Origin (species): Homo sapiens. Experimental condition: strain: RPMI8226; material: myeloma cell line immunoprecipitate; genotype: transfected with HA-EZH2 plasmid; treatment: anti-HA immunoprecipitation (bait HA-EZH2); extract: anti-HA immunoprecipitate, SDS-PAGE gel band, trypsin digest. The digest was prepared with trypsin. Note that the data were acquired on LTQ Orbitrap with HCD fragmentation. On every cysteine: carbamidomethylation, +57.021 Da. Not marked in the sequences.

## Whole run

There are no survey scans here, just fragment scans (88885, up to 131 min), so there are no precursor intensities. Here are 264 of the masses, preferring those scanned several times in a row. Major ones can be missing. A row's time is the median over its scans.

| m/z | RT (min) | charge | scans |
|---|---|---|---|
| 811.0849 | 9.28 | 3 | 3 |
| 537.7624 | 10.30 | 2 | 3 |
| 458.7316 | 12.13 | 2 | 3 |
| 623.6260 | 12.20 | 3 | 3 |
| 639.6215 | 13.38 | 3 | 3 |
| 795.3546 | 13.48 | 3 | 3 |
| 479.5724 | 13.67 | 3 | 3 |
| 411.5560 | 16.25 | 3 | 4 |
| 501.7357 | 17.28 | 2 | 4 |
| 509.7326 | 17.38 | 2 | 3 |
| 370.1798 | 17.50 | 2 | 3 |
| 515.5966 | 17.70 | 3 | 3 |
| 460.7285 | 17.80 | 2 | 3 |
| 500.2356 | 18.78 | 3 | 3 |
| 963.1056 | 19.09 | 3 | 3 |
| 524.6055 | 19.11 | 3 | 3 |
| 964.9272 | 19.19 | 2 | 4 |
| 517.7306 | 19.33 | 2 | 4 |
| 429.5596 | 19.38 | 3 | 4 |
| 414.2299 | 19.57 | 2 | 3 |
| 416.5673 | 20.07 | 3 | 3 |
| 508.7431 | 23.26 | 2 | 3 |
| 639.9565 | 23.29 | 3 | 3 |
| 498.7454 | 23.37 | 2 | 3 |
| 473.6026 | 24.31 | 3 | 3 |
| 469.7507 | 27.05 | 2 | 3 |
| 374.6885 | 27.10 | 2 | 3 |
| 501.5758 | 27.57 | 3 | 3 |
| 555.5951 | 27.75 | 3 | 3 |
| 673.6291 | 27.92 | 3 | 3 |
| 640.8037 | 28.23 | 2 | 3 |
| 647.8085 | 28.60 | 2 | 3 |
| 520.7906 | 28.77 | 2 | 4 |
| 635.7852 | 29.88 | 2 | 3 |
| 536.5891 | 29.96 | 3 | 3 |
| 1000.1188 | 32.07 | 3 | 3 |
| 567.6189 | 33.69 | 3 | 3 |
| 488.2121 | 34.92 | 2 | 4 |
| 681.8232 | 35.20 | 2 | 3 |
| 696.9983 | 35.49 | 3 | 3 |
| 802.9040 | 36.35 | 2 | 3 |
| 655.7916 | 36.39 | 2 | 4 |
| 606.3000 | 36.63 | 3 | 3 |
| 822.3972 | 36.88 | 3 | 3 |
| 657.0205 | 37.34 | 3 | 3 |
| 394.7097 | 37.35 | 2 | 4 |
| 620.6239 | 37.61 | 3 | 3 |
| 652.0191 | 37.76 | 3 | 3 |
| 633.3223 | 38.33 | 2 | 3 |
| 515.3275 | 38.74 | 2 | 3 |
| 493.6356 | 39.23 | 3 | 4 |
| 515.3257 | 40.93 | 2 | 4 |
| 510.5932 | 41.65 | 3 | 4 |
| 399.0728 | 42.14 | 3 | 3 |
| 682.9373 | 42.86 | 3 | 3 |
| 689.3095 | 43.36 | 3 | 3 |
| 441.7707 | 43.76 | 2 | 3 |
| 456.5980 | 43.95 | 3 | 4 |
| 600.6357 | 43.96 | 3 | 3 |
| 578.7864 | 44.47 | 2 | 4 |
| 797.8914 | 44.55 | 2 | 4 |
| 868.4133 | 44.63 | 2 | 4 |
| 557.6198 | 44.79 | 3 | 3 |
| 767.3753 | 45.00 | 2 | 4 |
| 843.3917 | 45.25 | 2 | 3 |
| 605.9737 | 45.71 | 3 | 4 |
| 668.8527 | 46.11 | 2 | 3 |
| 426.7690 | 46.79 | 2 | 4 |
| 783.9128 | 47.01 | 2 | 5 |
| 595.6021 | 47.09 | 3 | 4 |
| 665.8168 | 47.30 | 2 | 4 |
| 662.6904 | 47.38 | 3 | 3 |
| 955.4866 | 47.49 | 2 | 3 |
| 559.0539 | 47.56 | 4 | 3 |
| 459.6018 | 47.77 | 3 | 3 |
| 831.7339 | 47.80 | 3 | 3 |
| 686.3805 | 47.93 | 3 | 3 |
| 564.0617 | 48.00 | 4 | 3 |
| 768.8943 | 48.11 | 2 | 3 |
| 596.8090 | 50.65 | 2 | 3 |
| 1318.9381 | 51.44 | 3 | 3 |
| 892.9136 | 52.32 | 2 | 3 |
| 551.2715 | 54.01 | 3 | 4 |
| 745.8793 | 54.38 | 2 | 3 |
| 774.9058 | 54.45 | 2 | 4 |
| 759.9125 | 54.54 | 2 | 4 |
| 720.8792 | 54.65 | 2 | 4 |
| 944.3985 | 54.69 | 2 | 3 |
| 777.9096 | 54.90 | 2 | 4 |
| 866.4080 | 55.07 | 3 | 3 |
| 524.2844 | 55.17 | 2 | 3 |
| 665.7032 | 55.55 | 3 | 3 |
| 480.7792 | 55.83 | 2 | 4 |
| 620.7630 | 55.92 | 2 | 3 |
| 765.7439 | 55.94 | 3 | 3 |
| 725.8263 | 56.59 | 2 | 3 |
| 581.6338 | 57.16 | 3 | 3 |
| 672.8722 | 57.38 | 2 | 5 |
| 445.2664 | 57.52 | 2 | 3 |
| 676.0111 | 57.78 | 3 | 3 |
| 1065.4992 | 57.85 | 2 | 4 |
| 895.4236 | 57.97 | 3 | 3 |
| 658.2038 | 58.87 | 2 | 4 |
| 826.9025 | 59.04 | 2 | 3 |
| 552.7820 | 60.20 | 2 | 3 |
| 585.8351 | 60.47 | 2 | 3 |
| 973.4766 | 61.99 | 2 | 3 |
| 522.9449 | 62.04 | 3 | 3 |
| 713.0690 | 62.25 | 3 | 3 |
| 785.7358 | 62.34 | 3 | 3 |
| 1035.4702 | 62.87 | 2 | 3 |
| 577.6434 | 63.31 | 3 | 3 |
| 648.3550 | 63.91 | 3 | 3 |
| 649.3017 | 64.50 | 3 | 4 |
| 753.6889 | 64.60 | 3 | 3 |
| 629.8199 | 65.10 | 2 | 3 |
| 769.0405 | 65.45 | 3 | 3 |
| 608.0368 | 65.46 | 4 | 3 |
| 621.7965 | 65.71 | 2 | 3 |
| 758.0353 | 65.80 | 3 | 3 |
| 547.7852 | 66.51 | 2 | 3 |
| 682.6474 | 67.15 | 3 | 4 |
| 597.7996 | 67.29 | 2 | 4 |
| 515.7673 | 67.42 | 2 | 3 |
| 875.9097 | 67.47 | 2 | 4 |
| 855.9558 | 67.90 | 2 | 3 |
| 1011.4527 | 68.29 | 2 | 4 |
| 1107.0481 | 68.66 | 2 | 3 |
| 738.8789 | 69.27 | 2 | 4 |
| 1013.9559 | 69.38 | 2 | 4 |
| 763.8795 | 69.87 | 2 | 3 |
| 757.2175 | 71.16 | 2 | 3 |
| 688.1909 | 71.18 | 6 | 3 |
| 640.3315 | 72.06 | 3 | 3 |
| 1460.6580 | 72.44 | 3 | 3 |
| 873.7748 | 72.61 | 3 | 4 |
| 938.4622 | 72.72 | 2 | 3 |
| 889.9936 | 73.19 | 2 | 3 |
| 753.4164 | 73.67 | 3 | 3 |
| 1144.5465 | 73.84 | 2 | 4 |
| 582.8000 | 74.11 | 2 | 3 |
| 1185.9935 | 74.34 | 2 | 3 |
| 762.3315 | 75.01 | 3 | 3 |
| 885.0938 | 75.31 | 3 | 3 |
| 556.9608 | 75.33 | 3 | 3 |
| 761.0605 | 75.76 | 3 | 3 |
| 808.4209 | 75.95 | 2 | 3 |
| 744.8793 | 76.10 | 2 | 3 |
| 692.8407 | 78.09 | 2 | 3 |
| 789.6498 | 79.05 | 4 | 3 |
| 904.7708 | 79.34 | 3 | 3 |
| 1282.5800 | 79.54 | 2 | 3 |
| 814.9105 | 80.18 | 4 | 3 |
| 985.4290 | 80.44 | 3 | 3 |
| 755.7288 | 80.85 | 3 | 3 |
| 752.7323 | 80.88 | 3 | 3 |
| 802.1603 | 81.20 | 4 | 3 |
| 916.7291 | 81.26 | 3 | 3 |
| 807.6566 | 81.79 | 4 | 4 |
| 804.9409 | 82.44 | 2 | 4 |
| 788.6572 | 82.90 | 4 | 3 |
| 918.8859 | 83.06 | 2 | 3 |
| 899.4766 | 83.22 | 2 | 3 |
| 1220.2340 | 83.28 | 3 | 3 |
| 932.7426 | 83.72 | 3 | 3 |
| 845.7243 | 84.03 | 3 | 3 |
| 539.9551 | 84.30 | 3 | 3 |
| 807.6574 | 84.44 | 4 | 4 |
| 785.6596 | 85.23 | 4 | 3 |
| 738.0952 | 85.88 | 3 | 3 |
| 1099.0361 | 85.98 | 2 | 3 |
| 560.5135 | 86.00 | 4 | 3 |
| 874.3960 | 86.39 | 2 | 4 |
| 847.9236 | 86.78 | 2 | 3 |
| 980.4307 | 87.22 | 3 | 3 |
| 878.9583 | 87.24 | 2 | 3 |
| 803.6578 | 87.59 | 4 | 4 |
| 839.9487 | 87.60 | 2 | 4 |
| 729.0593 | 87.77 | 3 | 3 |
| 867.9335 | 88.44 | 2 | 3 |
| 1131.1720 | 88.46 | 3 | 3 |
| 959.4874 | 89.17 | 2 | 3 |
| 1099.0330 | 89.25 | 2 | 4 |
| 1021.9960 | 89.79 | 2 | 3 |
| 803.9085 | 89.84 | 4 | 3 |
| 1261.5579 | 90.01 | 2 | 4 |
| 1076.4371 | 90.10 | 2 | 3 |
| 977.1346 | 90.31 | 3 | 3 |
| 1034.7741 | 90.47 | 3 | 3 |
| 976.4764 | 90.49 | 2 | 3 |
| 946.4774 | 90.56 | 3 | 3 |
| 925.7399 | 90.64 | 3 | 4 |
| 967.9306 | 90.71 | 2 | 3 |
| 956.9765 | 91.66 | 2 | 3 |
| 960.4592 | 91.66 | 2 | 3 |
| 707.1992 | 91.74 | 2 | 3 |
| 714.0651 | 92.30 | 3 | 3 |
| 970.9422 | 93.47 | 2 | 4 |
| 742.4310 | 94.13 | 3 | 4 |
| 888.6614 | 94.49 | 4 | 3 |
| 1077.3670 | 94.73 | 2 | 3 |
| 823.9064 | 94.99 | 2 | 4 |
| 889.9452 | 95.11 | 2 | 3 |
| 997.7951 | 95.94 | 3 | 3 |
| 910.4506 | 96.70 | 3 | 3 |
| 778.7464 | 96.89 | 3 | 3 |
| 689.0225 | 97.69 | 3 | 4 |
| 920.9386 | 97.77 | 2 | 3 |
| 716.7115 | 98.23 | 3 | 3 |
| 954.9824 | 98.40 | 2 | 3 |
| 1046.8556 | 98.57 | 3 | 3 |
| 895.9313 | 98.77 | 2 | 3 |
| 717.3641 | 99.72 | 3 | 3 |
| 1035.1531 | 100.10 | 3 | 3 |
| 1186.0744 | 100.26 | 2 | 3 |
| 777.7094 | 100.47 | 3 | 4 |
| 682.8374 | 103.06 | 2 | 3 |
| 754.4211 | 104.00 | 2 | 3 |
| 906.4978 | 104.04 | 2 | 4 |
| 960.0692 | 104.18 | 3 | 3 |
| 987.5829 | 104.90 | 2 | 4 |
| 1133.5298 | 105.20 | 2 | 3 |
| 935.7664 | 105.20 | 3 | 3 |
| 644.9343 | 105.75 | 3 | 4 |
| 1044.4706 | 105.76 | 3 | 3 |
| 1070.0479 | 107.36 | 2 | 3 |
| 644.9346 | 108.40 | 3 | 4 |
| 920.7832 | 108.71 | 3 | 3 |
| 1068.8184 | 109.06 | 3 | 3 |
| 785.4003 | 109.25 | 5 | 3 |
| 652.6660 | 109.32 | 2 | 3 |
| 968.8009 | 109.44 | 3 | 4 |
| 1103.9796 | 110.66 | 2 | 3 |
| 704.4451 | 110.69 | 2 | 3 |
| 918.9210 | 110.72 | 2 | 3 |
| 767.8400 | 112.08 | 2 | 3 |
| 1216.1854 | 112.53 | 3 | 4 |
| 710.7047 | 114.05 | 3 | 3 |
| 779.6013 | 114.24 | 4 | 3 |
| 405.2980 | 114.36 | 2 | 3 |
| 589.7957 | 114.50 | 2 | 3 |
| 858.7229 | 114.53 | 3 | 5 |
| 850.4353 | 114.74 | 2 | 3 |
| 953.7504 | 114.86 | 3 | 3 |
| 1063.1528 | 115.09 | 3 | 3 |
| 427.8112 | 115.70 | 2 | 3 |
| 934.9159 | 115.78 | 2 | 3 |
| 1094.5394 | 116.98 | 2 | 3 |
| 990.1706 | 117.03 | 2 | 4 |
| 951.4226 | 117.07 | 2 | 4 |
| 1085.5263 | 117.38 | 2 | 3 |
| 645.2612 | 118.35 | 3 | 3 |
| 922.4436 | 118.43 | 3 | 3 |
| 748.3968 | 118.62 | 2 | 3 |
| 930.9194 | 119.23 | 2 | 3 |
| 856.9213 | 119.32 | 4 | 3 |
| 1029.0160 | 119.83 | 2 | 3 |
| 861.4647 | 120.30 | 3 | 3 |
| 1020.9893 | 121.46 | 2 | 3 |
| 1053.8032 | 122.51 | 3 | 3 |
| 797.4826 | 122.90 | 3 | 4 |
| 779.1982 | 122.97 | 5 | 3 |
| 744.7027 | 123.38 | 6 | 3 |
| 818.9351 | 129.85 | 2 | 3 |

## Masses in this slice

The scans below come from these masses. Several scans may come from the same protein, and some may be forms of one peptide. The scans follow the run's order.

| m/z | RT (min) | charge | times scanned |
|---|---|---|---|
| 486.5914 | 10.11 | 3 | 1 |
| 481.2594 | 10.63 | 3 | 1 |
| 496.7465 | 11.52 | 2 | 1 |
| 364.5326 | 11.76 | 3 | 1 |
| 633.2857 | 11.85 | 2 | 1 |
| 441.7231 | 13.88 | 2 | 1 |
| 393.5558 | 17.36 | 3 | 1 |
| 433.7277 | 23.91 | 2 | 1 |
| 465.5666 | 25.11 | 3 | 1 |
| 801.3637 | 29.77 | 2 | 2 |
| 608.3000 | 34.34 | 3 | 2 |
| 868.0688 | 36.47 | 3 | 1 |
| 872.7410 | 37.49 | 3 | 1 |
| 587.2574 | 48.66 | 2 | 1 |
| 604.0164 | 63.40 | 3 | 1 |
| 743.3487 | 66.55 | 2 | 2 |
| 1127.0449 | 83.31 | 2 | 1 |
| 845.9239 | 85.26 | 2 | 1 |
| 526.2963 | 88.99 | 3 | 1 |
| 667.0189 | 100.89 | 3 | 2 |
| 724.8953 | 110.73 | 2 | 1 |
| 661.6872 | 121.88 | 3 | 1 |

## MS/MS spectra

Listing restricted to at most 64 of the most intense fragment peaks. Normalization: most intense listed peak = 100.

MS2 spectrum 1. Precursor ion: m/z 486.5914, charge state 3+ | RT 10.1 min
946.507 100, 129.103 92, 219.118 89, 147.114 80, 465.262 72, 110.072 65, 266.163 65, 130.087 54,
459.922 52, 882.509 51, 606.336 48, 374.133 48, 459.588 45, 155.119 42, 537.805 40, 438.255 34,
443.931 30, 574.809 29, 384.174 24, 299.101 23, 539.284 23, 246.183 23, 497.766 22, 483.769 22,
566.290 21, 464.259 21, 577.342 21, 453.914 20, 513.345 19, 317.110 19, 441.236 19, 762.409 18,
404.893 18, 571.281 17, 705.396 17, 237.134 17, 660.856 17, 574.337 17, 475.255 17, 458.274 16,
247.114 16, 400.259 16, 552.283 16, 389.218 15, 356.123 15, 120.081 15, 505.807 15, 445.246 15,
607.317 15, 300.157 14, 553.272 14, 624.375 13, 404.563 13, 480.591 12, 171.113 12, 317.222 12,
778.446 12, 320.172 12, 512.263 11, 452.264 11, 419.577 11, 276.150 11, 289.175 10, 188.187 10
Call: M[Oxidation]VHKPSGQIM[Oxidation]AVK
How sure: 0.99
Source protein: Dual specificity mitogen-activated protein kinase kinase 4 (MAP2K4, P45985)
Peak assignments: y9 at 946.507, y1-H2O at 129.103, a2 at 219.118, y1 at 147.114, precursor-CH4SO^3 at 465.262, imm H at 110.072, y1-NH3 at 130.087, y9-CH4SO at 882.509, y11^2 at 606.336, y10^2 at 537.805, b3 at 384.174, y2 at 246.183, b9^2 at 497.766, y4 at 464.259, y5 at 577.342, y5-CH4SO at 513.345, y11^3 iso1 at 404.893, b10^2 at 571.281, y6 at 705.396, y11-CH4SO^2 at 574.337, b2 at 247.114, y4-CH4SO at 400.259, y10-CH4SO^2 at 505.807, y11^3 at 404.563, precursor-H2O^3 at 480.591, y3 at 317.222, b3-CH4SO at 320.172, b4 at 512.263, y5^2 at 289.175

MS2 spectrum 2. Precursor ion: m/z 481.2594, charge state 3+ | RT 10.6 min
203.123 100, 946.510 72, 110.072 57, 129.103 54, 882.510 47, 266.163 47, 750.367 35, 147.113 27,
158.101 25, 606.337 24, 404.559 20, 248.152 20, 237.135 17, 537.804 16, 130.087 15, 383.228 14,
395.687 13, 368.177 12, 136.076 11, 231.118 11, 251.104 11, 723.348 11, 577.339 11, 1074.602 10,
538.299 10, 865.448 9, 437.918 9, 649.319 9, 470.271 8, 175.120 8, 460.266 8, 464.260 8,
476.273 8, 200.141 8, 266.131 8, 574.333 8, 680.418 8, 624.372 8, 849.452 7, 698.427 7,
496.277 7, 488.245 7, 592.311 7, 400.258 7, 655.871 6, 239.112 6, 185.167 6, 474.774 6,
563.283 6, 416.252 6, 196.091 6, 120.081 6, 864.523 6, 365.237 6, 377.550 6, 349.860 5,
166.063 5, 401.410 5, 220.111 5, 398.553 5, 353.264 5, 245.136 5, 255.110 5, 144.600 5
Relative to scan 1, this peptide measures about 16.00 Da lighter. Shared peaks include scan 1's y1, y4, y5, y9, y10^2, y11^2 and y11^3. Shifted by that mass, divided by the ion's charge: that scan's b2 to 231.118, b3 to 368.177, b4 to 496.277, b10^2 to 563.283.
Call: MVHKPSGQIM[Oxidation]AVK
How sure: 0.99
Source protein: Dual specificity mitogen-activated protein kinase kinase 4 (MAP2K4, P45985)
Peak assignments: a2 at 203.123, y9 at 946.510, imm H at 110.072, y1-H2O at 129.103, y9-CH4SO at 882.510, internal HK at 266.163, y1 at 147.113, y11^2 at 606.337, y11^3 at 404.559, internal VH at 237.135, y10^2 at 537.804, y1-NH3 at 130.087, b3 at 368.177, b2 at 231.118, y5 at 577.339, y10 at 1074.602, b8 at 865.448, y4 at 464.260, y11-CH4SO^2 at 574.333, y8 at 849.452, y7-CH4SO at 698.427, b4 at 496.277, y4-CH4SO at 400.258, y12^2 at 655.871, b10^2 at 563.283

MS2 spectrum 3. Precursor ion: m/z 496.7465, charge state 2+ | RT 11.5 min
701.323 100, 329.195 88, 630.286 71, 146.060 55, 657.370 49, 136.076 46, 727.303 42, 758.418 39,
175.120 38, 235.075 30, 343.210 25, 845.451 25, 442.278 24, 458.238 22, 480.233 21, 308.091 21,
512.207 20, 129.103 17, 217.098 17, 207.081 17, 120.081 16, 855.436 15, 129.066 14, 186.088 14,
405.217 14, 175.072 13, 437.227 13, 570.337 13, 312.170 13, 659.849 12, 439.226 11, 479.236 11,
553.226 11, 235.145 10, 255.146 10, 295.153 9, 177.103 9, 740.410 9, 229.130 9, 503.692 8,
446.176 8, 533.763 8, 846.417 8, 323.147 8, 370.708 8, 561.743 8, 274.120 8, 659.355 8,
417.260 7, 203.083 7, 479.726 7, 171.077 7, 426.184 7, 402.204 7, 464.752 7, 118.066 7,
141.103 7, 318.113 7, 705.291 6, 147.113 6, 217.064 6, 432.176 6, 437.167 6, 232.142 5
Call: M[Oxidation]STSQIPGR
How sure: 0.99
Source protein: Casein kinase I isoform delta (CSNK1D, P48730)
Peak assignments: y3 at 329.195, y6 at 657.370, y7 at 758.418, y1 at 175.120, b2 at 235.075, y8 at 845.451, y4 at 442.278, a2 at 207.081, y5 at 570.337, y3-NH3 at 312.170, y7-H2O at 740.410, y7-H2O^2 at 370.708, b2-CH4SO at 171.077, b3-H2O at 318.113, b2-H2O at 217.064, y2 at 232.142

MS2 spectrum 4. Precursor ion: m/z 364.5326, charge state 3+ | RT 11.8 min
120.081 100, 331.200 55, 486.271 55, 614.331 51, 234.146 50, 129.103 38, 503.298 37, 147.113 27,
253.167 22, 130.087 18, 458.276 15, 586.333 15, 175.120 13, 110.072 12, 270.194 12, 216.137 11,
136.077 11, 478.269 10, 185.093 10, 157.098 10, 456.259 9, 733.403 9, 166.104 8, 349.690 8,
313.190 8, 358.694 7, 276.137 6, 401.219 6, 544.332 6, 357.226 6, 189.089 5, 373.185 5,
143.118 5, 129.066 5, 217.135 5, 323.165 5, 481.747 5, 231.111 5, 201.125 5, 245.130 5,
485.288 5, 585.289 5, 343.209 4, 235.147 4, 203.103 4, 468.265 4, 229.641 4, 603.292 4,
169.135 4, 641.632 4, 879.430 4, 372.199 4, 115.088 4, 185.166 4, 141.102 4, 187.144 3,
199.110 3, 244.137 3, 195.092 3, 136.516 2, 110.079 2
Call: LRSEQFPSK
How sure: 0.99
Source protein: Programmed cell death protein 2 (PDCD2, Q16342)
Peak assignments: imm F at 120.081, y3 at 331.200, b4 at 486.271, b5 at 614.331, y2 at 234.146, y1-H2O at 129.103, y1 at 147.113, b2-NH3 at 253.167, y1-NH3 at 130.087, a4 at 458.276, a5 at 586.333, b2 at 270.194, y2-H2O at 216.137, y4 at 478.269, internal PS at 185.093, y3-H2O^2 at 157.098, y3^2 at 166.104, y3-H2O at 313.190, internal QF at 276.137, b3 at 357.226, internal RSE at 373.185, internal FP-CO at 217.135, internal FP at 245.130, b4-H2O at 468.265, b6-H2O^2 at 372.199

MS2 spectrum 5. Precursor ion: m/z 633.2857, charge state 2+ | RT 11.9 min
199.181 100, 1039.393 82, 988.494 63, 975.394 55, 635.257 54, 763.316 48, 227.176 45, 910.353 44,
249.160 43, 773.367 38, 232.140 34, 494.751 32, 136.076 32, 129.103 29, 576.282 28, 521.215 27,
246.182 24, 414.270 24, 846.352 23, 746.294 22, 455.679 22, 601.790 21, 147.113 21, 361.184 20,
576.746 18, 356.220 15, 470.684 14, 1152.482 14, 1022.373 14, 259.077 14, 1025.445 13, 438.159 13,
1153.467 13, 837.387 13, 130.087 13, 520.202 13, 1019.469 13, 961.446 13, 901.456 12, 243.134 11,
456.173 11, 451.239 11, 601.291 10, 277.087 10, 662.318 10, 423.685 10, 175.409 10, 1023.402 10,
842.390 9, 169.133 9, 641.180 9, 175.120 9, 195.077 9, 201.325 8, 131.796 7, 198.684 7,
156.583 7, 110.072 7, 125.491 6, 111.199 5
Call: ILEM[Oxidation]QNCEGR
How sure: 0.99
Source protein: Inositol polyphosphate 5-phosphatase K (INPP5K, Q9BT40)
Peak assignments: a2 at 199.181, y8 at 1039.393, y8-CH4SO at 975.394, y5 at 635.257, y6 at 763.316, b2 at 227.176, y7 at 910.353, y2 at 232.140, y4 at 521.215, y7-CH4SO at 846.352, y6-NH3 at 746.294, y7^2 at 455.679, y3 at 361.184, y9^2 at 576.746, b3 at 356.220, y9 at 1152.482, y8-NH3 at 1022.373, internal EM[Oxidation]-H2O at 259.077, y8^2 at 520.202, internal LE at 243.134, internal EM[Oxidation] at 277.087, y1 at 175.120

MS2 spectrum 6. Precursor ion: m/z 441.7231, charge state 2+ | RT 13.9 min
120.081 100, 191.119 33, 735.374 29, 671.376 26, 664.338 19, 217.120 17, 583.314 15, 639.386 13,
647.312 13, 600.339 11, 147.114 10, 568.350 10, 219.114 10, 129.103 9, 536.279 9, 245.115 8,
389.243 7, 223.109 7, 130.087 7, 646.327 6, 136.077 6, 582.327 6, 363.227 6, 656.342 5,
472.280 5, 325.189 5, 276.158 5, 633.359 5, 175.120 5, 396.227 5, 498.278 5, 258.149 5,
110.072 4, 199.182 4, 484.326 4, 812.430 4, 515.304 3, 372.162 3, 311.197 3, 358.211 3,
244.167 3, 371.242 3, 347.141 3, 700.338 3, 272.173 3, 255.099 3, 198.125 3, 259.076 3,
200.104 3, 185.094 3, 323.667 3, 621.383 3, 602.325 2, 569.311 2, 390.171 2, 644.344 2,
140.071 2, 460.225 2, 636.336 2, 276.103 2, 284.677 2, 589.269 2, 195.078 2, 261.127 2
Call: FAQM[Oxidation]LEK
How sure: 0.99
Source protein: Isocitrate dehydrogenase [NADP], mitochondrial (IDH2, P48735)
Peak assignments: imm F at 120.081, a2 at 191.119, y6 at 735.374, y6-CH4SO at 671.376, y5 at 664.338, y5-NH3 at 647.312, y5-CH4SO at 600.339, y1 at 147.114, b2 at 219.114, y1-H2O at 129.103, y4 at 536.279, y3 at 389.243, y1-NH3 at 130.087, y5-H2O at 646.327, y4-CH4SO at 472.280, y2 at 276.158, y2-H2O at 258.149, internal M[Oxidation]LE-H2O at 372.162, internal AQM[Oxidation] at 347.141, internal AQ at 200.104, y5-H2O^2 at 323.667, internal M[Oxidation]LE at 390.171, internal AQM[Oxidation]L at 460.225, internal QM[Oxidation] at 276.103, internal M[Oxidation]L at 261.127

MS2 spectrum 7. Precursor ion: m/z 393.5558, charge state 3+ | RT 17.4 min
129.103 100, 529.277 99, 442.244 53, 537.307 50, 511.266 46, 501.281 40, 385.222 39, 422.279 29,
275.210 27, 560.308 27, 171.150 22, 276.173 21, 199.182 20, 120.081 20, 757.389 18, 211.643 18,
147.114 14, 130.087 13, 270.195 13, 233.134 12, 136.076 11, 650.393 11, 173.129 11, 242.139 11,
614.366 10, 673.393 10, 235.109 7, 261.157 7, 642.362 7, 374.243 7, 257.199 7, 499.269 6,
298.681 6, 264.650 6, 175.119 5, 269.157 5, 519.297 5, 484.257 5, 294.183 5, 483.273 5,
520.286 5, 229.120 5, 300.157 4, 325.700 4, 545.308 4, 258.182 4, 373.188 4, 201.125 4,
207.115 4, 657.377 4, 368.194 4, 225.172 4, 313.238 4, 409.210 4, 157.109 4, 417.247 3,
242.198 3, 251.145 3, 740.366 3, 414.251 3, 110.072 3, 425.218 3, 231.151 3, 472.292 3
Call: not identified

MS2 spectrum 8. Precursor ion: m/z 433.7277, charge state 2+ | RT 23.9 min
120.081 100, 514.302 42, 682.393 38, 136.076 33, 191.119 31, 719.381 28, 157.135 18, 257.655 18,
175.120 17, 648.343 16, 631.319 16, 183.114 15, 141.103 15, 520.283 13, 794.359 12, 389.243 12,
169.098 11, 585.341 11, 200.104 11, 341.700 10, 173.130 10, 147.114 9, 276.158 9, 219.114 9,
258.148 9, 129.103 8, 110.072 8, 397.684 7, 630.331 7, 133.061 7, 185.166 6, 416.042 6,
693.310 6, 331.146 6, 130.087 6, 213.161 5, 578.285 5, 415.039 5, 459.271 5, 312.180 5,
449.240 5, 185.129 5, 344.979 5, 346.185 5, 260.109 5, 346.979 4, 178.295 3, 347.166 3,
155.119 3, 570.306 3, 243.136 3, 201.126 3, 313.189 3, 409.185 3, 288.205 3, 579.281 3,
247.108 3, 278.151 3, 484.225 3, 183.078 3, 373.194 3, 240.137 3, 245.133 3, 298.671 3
Relative to scan 6, this peptide measures about 15.99 Da lighter. The peaks in common include scan 6's b2, y1, y2 and y3. Moved by the same mass: that scan's y4 to 520.283, y5 to 648.343, y6 to 719.381.
Call: FAQMLEK
How sure: 0.99
Source protein: Isocitrate dehydrogenase [NADP], mitochondrial (IDH2, P48735)
Peak assignments: imm F at 120.081, a2 at 191.119, y6 at 719.381, y5 at 648.343, y5-NH3 at 631.319, y4 at 520.283, y3 at 389.243, y1 at 147.114, y2 at 276.158, b2 at 219.114, y2-H2O at 258.148, y1-H2O at 129.103, y5-H2O at 630.331, internal AQM at 331.146, y1-NH3 at 130.087, internal QML at 373.194

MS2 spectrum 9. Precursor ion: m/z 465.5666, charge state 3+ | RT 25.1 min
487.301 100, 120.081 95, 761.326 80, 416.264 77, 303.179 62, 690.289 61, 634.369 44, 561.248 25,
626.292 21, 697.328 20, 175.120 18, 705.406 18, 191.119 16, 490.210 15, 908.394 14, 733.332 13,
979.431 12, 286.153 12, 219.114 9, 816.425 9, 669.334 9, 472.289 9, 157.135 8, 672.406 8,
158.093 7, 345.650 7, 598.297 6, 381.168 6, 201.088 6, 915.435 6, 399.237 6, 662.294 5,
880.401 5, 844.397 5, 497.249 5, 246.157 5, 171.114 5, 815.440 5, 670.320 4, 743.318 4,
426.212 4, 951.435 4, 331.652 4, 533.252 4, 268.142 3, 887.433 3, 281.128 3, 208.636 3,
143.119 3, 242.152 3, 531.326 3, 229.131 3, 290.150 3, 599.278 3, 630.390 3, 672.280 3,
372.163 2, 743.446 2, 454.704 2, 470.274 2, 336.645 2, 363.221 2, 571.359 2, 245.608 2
Call: M[Oxidation]RGEAEAFAIGAR
How sure: 0.99
Source protein: Flotillin-1 (FLOT1, O75955)
Peak assignments: y5 at 487.301, imm F at 120.081, b7 at 761.326, y4 at 416.264, y3 at 303.179, b6 at 690.289, y6 at 634.369, b5 at 561.248, b6-CH4SO at 626.292, b7-CH4SO at 697.328, y1 at 175.120, y7 at 705.406, internal AF-CO at 191.119, b4 at 490.210, b8 at 908.394, a7 at 733.332, b9 at 979.431, y3-NH3 at 286.153, internal AF at 219.114, y1-NH3 at 158.093, b6^2 at 345.650, b7^2 at 381.168, internal EA at 201.088, b9-CH4SO at 915.435, y4-NH3 at 399.237, a6 at 662.294, a8 at 880.401, b8-CH4SO at 844.397, b5-CH4SO at 497.249, y2 at 246.157, internal IG at 171.114, b7-H2O at 743.318, b4-CH4SO at 426.212, a9 at 951.435, a5 at 533.252, b5^2 at 281.128, y4^2 at 208.636, internal IG-CO at 143.119, internal AIG at 242.152, y2-NH3 at 229.131, internal AFA at 290.150, b6-H2O at 672.280, b7-H2O^2 at 372.163, b8^2 at 454.704, y5-NH3 at 470.274, b6-H2O^2 at 336.645, b4^2 at 245.608

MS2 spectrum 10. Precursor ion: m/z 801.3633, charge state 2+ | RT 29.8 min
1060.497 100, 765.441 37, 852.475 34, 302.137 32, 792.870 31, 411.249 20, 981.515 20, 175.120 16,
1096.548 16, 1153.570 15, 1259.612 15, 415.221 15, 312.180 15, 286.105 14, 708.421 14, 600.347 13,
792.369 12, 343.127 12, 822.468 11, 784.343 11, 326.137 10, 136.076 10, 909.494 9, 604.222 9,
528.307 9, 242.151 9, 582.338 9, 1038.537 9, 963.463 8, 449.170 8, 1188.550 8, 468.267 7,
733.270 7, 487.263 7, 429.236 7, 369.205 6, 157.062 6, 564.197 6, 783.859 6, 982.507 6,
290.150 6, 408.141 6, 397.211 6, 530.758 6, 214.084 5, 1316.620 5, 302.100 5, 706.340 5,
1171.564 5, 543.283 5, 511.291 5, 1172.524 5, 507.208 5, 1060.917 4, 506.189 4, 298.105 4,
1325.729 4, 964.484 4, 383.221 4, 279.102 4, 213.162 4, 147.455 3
Call: none found

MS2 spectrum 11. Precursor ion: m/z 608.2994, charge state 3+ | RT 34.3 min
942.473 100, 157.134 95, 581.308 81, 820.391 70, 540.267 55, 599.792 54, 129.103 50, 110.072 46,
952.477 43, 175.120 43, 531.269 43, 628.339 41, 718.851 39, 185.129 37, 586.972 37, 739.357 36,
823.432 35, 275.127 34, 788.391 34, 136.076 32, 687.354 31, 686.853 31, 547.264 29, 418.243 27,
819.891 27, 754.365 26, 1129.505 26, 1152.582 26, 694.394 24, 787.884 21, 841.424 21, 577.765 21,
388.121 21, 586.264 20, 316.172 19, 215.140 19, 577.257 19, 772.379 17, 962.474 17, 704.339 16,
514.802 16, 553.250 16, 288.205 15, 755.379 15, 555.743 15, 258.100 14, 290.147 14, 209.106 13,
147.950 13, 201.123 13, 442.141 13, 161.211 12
Call: AIMAHM[Oxidation]TVEEIYKDR
How sure: 0.99
Source protein: Flotillin-1 (FLOT1, O75955)
Peak assignments: a2 at 157.134, y4 at 581.308, imm H at 110.072, y7 at 952.477, y1 at 175.120, y11^2 at 718.851, b2 at 185.129, precursor-CH4SO^3 at 586.972, y6 at 823.432, y13-CH4SO^2 iso1 at 788.391, imm Y at 136.076, y11-CH4SO^2 iso1 at 687.354, y11-CH4SO^2 at 686.853, y3 at 418.243, y13^2 at 819.891, y12^2 at 754.365, b10 at 1129.505, y9 at 1152.582, y5 at 694.394, y13-CH4SO^2 at 787.884, b3 at 316.172, y2 at 290.147

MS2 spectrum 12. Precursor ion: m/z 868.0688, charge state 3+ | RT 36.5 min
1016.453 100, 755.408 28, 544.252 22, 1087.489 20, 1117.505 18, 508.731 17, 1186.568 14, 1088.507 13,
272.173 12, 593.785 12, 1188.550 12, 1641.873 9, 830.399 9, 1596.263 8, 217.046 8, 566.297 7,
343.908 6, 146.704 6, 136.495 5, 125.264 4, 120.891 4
Call: KAEEATEAQEVVEATPEGACTEPR
How sure: 0.90
Source protein: Surfeit locus protein 6 (SURF6, O75683)
Peak assignments: y9 at 1016.453, b10^2 at 544.252, b10 at 1087.489, y10 at 1117.505, y9^2 at 508.731, b11 at 1186.568, y2 at 272.173, b11^2 at 593.785, y11 at 1188.550, b8 at 830.399

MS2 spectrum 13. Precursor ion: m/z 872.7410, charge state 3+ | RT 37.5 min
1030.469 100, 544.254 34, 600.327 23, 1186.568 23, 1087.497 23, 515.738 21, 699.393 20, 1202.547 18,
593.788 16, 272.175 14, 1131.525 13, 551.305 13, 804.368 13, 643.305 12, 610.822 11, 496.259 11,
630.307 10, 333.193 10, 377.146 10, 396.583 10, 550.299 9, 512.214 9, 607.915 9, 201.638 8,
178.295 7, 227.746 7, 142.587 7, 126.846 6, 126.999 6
Call: KAEEATEAQEVVEATPEGACTE[Methyl]PR
How sure: 0.35
Source protein: Surfeit locus protein 6 (SURF6, O75683), if the peptide is right
Peak assignments: y9 at 1030.469, b10^2 at 544.254, b11 at 1186.568, b10 at 1087.497, y9^2 at 515.738, y11 at 1202.547, b11^2 at 593.788, y2 at 272.175, y10 at 1131.525, y7 at 804.368, b12^2 at 643.305, b6 at 630.307

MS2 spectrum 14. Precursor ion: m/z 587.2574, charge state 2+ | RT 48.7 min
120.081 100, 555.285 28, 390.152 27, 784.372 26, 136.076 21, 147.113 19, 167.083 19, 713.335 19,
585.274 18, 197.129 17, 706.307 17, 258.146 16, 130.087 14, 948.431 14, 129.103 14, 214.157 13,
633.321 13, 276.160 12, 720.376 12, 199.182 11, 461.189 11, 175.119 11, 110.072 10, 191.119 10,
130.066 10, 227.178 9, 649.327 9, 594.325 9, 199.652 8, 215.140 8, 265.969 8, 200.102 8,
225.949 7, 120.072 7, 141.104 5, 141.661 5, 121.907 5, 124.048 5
Call: [Gln->pyro-Glu]-QMFAQM[Oxidation]YQK
How sure: 0.99
Source protein: Annexin A7 (ANXA7, P20073)
Peak assignments: imm F at 120.081, b3 at 390.152, y6 at 784.372, imm Y at 136.076, y1 at 147.113, y5 at 713.335, y4 at 585.274, y2-NH3 at 258.146, y1-NH3 at 130.087, y1-H2O at 129.103, y6-CH4SO at 720.376, b4 at 461.189

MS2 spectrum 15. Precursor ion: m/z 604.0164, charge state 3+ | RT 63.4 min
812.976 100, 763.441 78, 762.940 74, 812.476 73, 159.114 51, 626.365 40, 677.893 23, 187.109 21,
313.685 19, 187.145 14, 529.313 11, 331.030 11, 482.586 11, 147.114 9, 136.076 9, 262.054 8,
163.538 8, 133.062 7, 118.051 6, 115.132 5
Call: SVVGISRPFQIPPGSLR
How sure: 0.90
Source protein: Inositol polyphosphate 5-phosphatase K (INPP5K, Q9BT40)
Peak assignments: y15^2 iso1 at 812.976, y14^2 iso1 at 763.441, y14^2 at 762.940, y15^2 at 812.476, a2 at 159.114, y6 at 626.365, y12^2 at 677.893, b2 at 187.109, y6^2 at 313.685, y5 at 529.313

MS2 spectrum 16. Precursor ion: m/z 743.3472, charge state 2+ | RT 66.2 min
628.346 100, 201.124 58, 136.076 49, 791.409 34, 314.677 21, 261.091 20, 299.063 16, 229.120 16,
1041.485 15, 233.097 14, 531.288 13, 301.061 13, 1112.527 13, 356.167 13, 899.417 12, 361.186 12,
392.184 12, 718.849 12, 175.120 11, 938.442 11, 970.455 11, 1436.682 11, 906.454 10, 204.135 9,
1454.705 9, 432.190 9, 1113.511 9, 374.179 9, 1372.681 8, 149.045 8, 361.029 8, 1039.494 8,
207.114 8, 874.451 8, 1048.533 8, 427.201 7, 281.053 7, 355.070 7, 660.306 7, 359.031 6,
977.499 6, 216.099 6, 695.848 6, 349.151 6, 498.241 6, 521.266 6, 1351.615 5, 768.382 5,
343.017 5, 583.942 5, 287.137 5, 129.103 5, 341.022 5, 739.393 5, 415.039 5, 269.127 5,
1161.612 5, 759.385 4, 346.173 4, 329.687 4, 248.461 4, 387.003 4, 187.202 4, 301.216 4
Call: EMLAAACQM[Oxidation]FLGK
How sure: 0.99
Source protein: Flotillin-1 (FLOT1, O75955)
Peak assignments: b2 at 261.091, y9 at 1041.485, a2 at 233.097, y10 at 1112.527, b3-H2O at 356.167, y7 at 899.417, y8 at 970.455, y8-CH4SO at 906.454, y2 at 204.135, b3 at 374.179, y10-CH4SO at 1048.533, b4-H2O at 427.201, y9-CH4SO at 977.499, b5-H2O at 498.241, y1-H2O at 129.103, y6 at 739.393, y11-CH4SO at 1161.612

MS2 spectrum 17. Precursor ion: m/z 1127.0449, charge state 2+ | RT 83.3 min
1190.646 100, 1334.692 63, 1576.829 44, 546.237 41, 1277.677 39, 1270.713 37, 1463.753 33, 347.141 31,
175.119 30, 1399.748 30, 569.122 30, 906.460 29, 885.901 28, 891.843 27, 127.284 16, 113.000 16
Call: M[Oxidation]QAQAMLEGSPQLNM[Oxidation]VGLFR
How sure: 0.90
Source protein: Mitochondrial adenyl nucleotide antiporter SLC25A24 (SLC25A24, Q6NUK1)
Peak assignments: y10 at 1190.646, y12 at 1334.692, y14 at 1576.829, b5 at 546.237, y11 at 1277.677, y13 at 1463.753, b3 at 347.141, y1 at 175.119, y13-CH4SO at 1399.748

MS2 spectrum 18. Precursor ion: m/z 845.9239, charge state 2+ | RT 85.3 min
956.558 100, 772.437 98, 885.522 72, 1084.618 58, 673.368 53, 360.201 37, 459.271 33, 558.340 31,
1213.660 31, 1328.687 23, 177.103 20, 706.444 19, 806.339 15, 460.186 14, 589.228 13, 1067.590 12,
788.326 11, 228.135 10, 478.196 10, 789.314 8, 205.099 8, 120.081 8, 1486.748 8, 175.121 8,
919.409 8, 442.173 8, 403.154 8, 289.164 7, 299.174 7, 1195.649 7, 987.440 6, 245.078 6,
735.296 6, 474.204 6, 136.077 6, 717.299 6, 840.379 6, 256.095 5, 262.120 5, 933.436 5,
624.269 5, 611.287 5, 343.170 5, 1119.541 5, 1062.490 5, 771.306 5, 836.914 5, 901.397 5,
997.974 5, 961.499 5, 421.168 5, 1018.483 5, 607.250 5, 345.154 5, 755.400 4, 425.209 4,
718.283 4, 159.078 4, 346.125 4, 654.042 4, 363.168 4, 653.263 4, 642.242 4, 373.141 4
Call: GFGTDEQAIVDVVANR
How sure: 0.99
Source protein: Annexin A7 (ANXA7, P20073)
Peak assignments: y9 at 956.558, y7 at 772.437, y8 at 885.522, y10 at 1084.618, y6 at 673.368, y3 at 360.201, y4 at 459.271, y5 at 558.340, y11 at 1213.660, y12 at 1328.687, a2 at 177.103, b8 at 806.339, b5-H2O at 460.186, b6-H2O at 589.228, y10-NH3 at 1067.590, b8-H2O at 788.326, b5 at 478.196, b8-NH3 at 789.314, b2 at 205.099, imm F at 120.081, y14 at 1486.748, y1 at 175.121, y2 at 289.164, y11-H2O at 1195.649, internal DE at 245.078, b7 at 735.296, b3 at 262.120, y3-NH3 at 343.170, precursor-H2O^2 at 836.914, b10 at 1018.483, b4-H2O at 345.154, y7-NH3 at 755.400, internal GT at 159.078, internal TDE at 346.125, b4 at 363.168, internal DEQ at 373.141

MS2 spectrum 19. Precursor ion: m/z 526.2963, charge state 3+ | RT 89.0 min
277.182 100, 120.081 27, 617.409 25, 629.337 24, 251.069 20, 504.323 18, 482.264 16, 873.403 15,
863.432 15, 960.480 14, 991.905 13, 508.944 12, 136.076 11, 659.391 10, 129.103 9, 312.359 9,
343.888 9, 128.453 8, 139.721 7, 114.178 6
Call: KVLYLPSFFTYAK
How sure: 0.90
Source protein: Mitochondrial carrier homolog 1 (MTCH1, Q9NZJ7)
Peak assignments: imm F at 120.081, b5 at 617.409, y5 at 629.337, b4 at 504.323, y4 at 482.264, y7 at 863.432, y8 at 960.480, imm Y at 136.076, y1-H2O at 129.103

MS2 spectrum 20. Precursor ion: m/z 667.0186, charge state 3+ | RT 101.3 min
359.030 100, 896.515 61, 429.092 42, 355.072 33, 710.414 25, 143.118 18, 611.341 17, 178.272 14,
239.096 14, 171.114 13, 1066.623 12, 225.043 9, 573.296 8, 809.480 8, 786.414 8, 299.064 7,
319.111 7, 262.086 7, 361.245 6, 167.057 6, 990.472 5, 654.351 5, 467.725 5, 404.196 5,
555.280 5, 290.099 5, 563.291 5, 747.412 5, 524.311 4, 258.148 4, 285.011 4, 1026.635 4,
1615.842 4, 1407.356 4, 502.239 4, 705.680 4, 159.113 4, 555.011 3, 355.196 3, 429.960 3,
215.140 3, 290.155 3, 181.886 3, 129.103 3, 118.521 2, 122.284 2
Call: VASSDLVNM[Oxidation]GISVVSYTLK
How sure: 0.99
Source protein: Flotillin-1 (FLOT1, O75955)
Peak assignments: y8 at 896.515, y6 at 710.414, a2 at 143.118, y5 at 611.341, b2 at 171.114, y10 at 1066.623, b6 at 573.296, y7 at 809.480, b8 at 786.414, internal NM[Oxidation]G at 319.111, y3 at 361.245, b10 at 990.472, b7-H2O at 654.351, b6-H2O at 555.280, internal SSD at 290.099, y4 at 524.311, b3 at 258.148, y1-H2O at 129.103

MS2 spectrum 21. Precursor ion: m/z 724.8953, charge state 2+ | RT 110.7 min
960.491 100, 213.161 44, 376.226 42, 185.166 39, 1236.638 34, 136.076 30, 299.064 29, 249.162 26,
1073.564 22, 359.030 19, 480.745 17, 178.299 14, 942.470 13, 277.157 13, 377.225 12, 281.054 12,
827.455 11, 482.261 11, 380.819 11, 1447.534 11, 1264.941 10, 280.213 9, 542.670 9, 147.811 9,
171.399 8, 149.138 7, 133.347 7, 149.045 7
Against scan 19, this peptide measures about 128.09 Da lighter. Recurring here: scan 19's y4 and y8. Shifted by that mass: scan 19's b4 to 376.226 (b3 here).
Call: VLYLPSFFTYAK
How sure: 0.90
Source protein: Mitochondrial carrier homolog 1 (MTCH1, Q9NZJ7)
Peak assignments: y8 at 960.491, b2 at 213.161, b3 at 376.226, a2 at 185.166, y10 at 1236.638, imm Y at 136.076, internal LY-CO at 249.162, y9 at 1073.564, y8^2 at 480.745, y8-H2O at 942.470, internal LY at 277.157, y4 at 482.261

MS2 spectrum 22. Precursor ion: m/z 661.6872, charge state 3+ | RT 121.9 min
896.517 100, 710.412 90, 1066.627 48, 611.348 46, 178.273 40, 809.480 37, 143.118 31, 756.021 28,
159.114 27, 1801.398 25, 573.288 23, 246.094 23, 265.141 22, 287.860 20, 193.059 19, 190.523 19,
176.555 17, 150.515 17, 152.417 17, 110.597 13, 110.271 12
Against scan 20, this peptide measures about 15.99 Da lighter. Shared peaks include that scan's b6, y5, y6, y7, y8 and y10.
Call: VASSDLVNMGISVVSYTLK
How sure: 0.90
Source protein: Flotillin-1 (FLOT1, O75955)
Peak assignments: y8 at 896.517, y6 at 710.412, y10 at 1066.627, y5 at 611.348, y7 at 809.480, a2 at 143.118, b6 at 573.288, internal NM at 246.094

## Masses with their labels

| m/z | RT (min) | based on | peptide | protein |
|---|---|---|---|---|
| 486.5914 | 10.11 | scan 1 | M[Oxidation]VHKPSGQIM[Oxidation]AVK | MAP2K4 |
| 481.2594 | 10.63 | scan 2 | MVHKPSGQIM[Oxidation]AVK | MAP2K4 |
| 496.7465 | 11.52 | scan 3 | M[Oxidation]STSQIPGR | CSNK1D |
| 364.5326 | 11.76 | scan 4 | LRSEQFPSK | PDCD2 |
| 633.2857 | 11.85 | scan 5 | ILEM[Oxidation]QNCEGR | INPP5K |
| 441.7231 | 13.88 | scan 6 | FAQM[Oxidation]LEK | IDH2 |
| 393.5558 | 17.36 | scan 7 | unlabelled | - |
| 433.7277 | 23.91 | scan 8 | FAQMLEK | IDH2 |
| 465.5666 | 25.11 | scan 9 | M[Oxidation]RGEAEAFAIGAR | FLOT1 |
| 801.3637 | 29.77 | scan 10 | unlabelled | - |
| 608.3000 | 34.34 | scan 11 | AIMAHM[Oxidation]TVEEIYKDR | FLOT1 |
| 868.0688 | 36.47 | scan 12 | KAEEATEAQEVVEATPEGACTEPR | SURF6 |
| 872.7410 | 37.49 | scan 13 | KAEEATEAQEVVEATPEGACTE[Methyl]PR (only a guess) | SURF6, if the peptide is right |
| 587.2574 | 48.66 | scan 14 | [Gln->pyro-Glu]-QMFAQM[Oxidation]YQK | ANXA7 |
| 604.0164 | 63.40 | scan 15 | SVVGISRPFQIPPGSLR | INPP5K |
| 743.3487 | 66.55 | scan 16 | EMLAAACQM[Oxidation]FLGK | FLOT1 |
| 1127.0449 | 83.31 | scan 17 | M[Oxidation]QAQAMLEGSPQLNM[Oxidation]VGLFR | SLC25A24 |
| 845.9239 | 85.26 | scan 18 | GFGTDEQAIVDVVANR | ANXA7 |
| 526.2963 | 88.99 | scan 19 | KVLYLPSFFTYAK | MTCH1 |
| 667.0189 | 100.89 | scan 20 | VASSDLVNM[Oxidation]GISVVSYTLK | FLOT1 |
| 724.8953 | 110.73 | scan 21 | VLYLPSFFTYAK | MTCH1 |
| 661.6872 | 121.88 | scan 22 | VASSDLVNMGISVVSYTLK | FLOT1 |

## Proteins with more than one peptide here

- Scans 5 and 15: 2 peptides of Inositol polyphosphate 5-phosphatase K (INPP5K, Q9BT40). These scans cover residues 167-176 and 421-437 of its 448 residues.
- Scans 9, 11, 16, 20 and 22: 4 peptides of Flotillin-1 (FLOT1, O75955). These scans cover residues 79-91, 110-124, 134-152 and 318-330 of its 427 residues.
- Scans 14 and 18: 2 peptides of Annexin A7 (ANXA7, P20073). These scans cover residues 200-215 and 456-464 of its 488 residues.
- Scans 19 and 21: 2 peptides of Mitochondrial carrier homolog 1 (MTCH1, Q9NZJ7). These scans cover residues 125-137 of its 389 residues.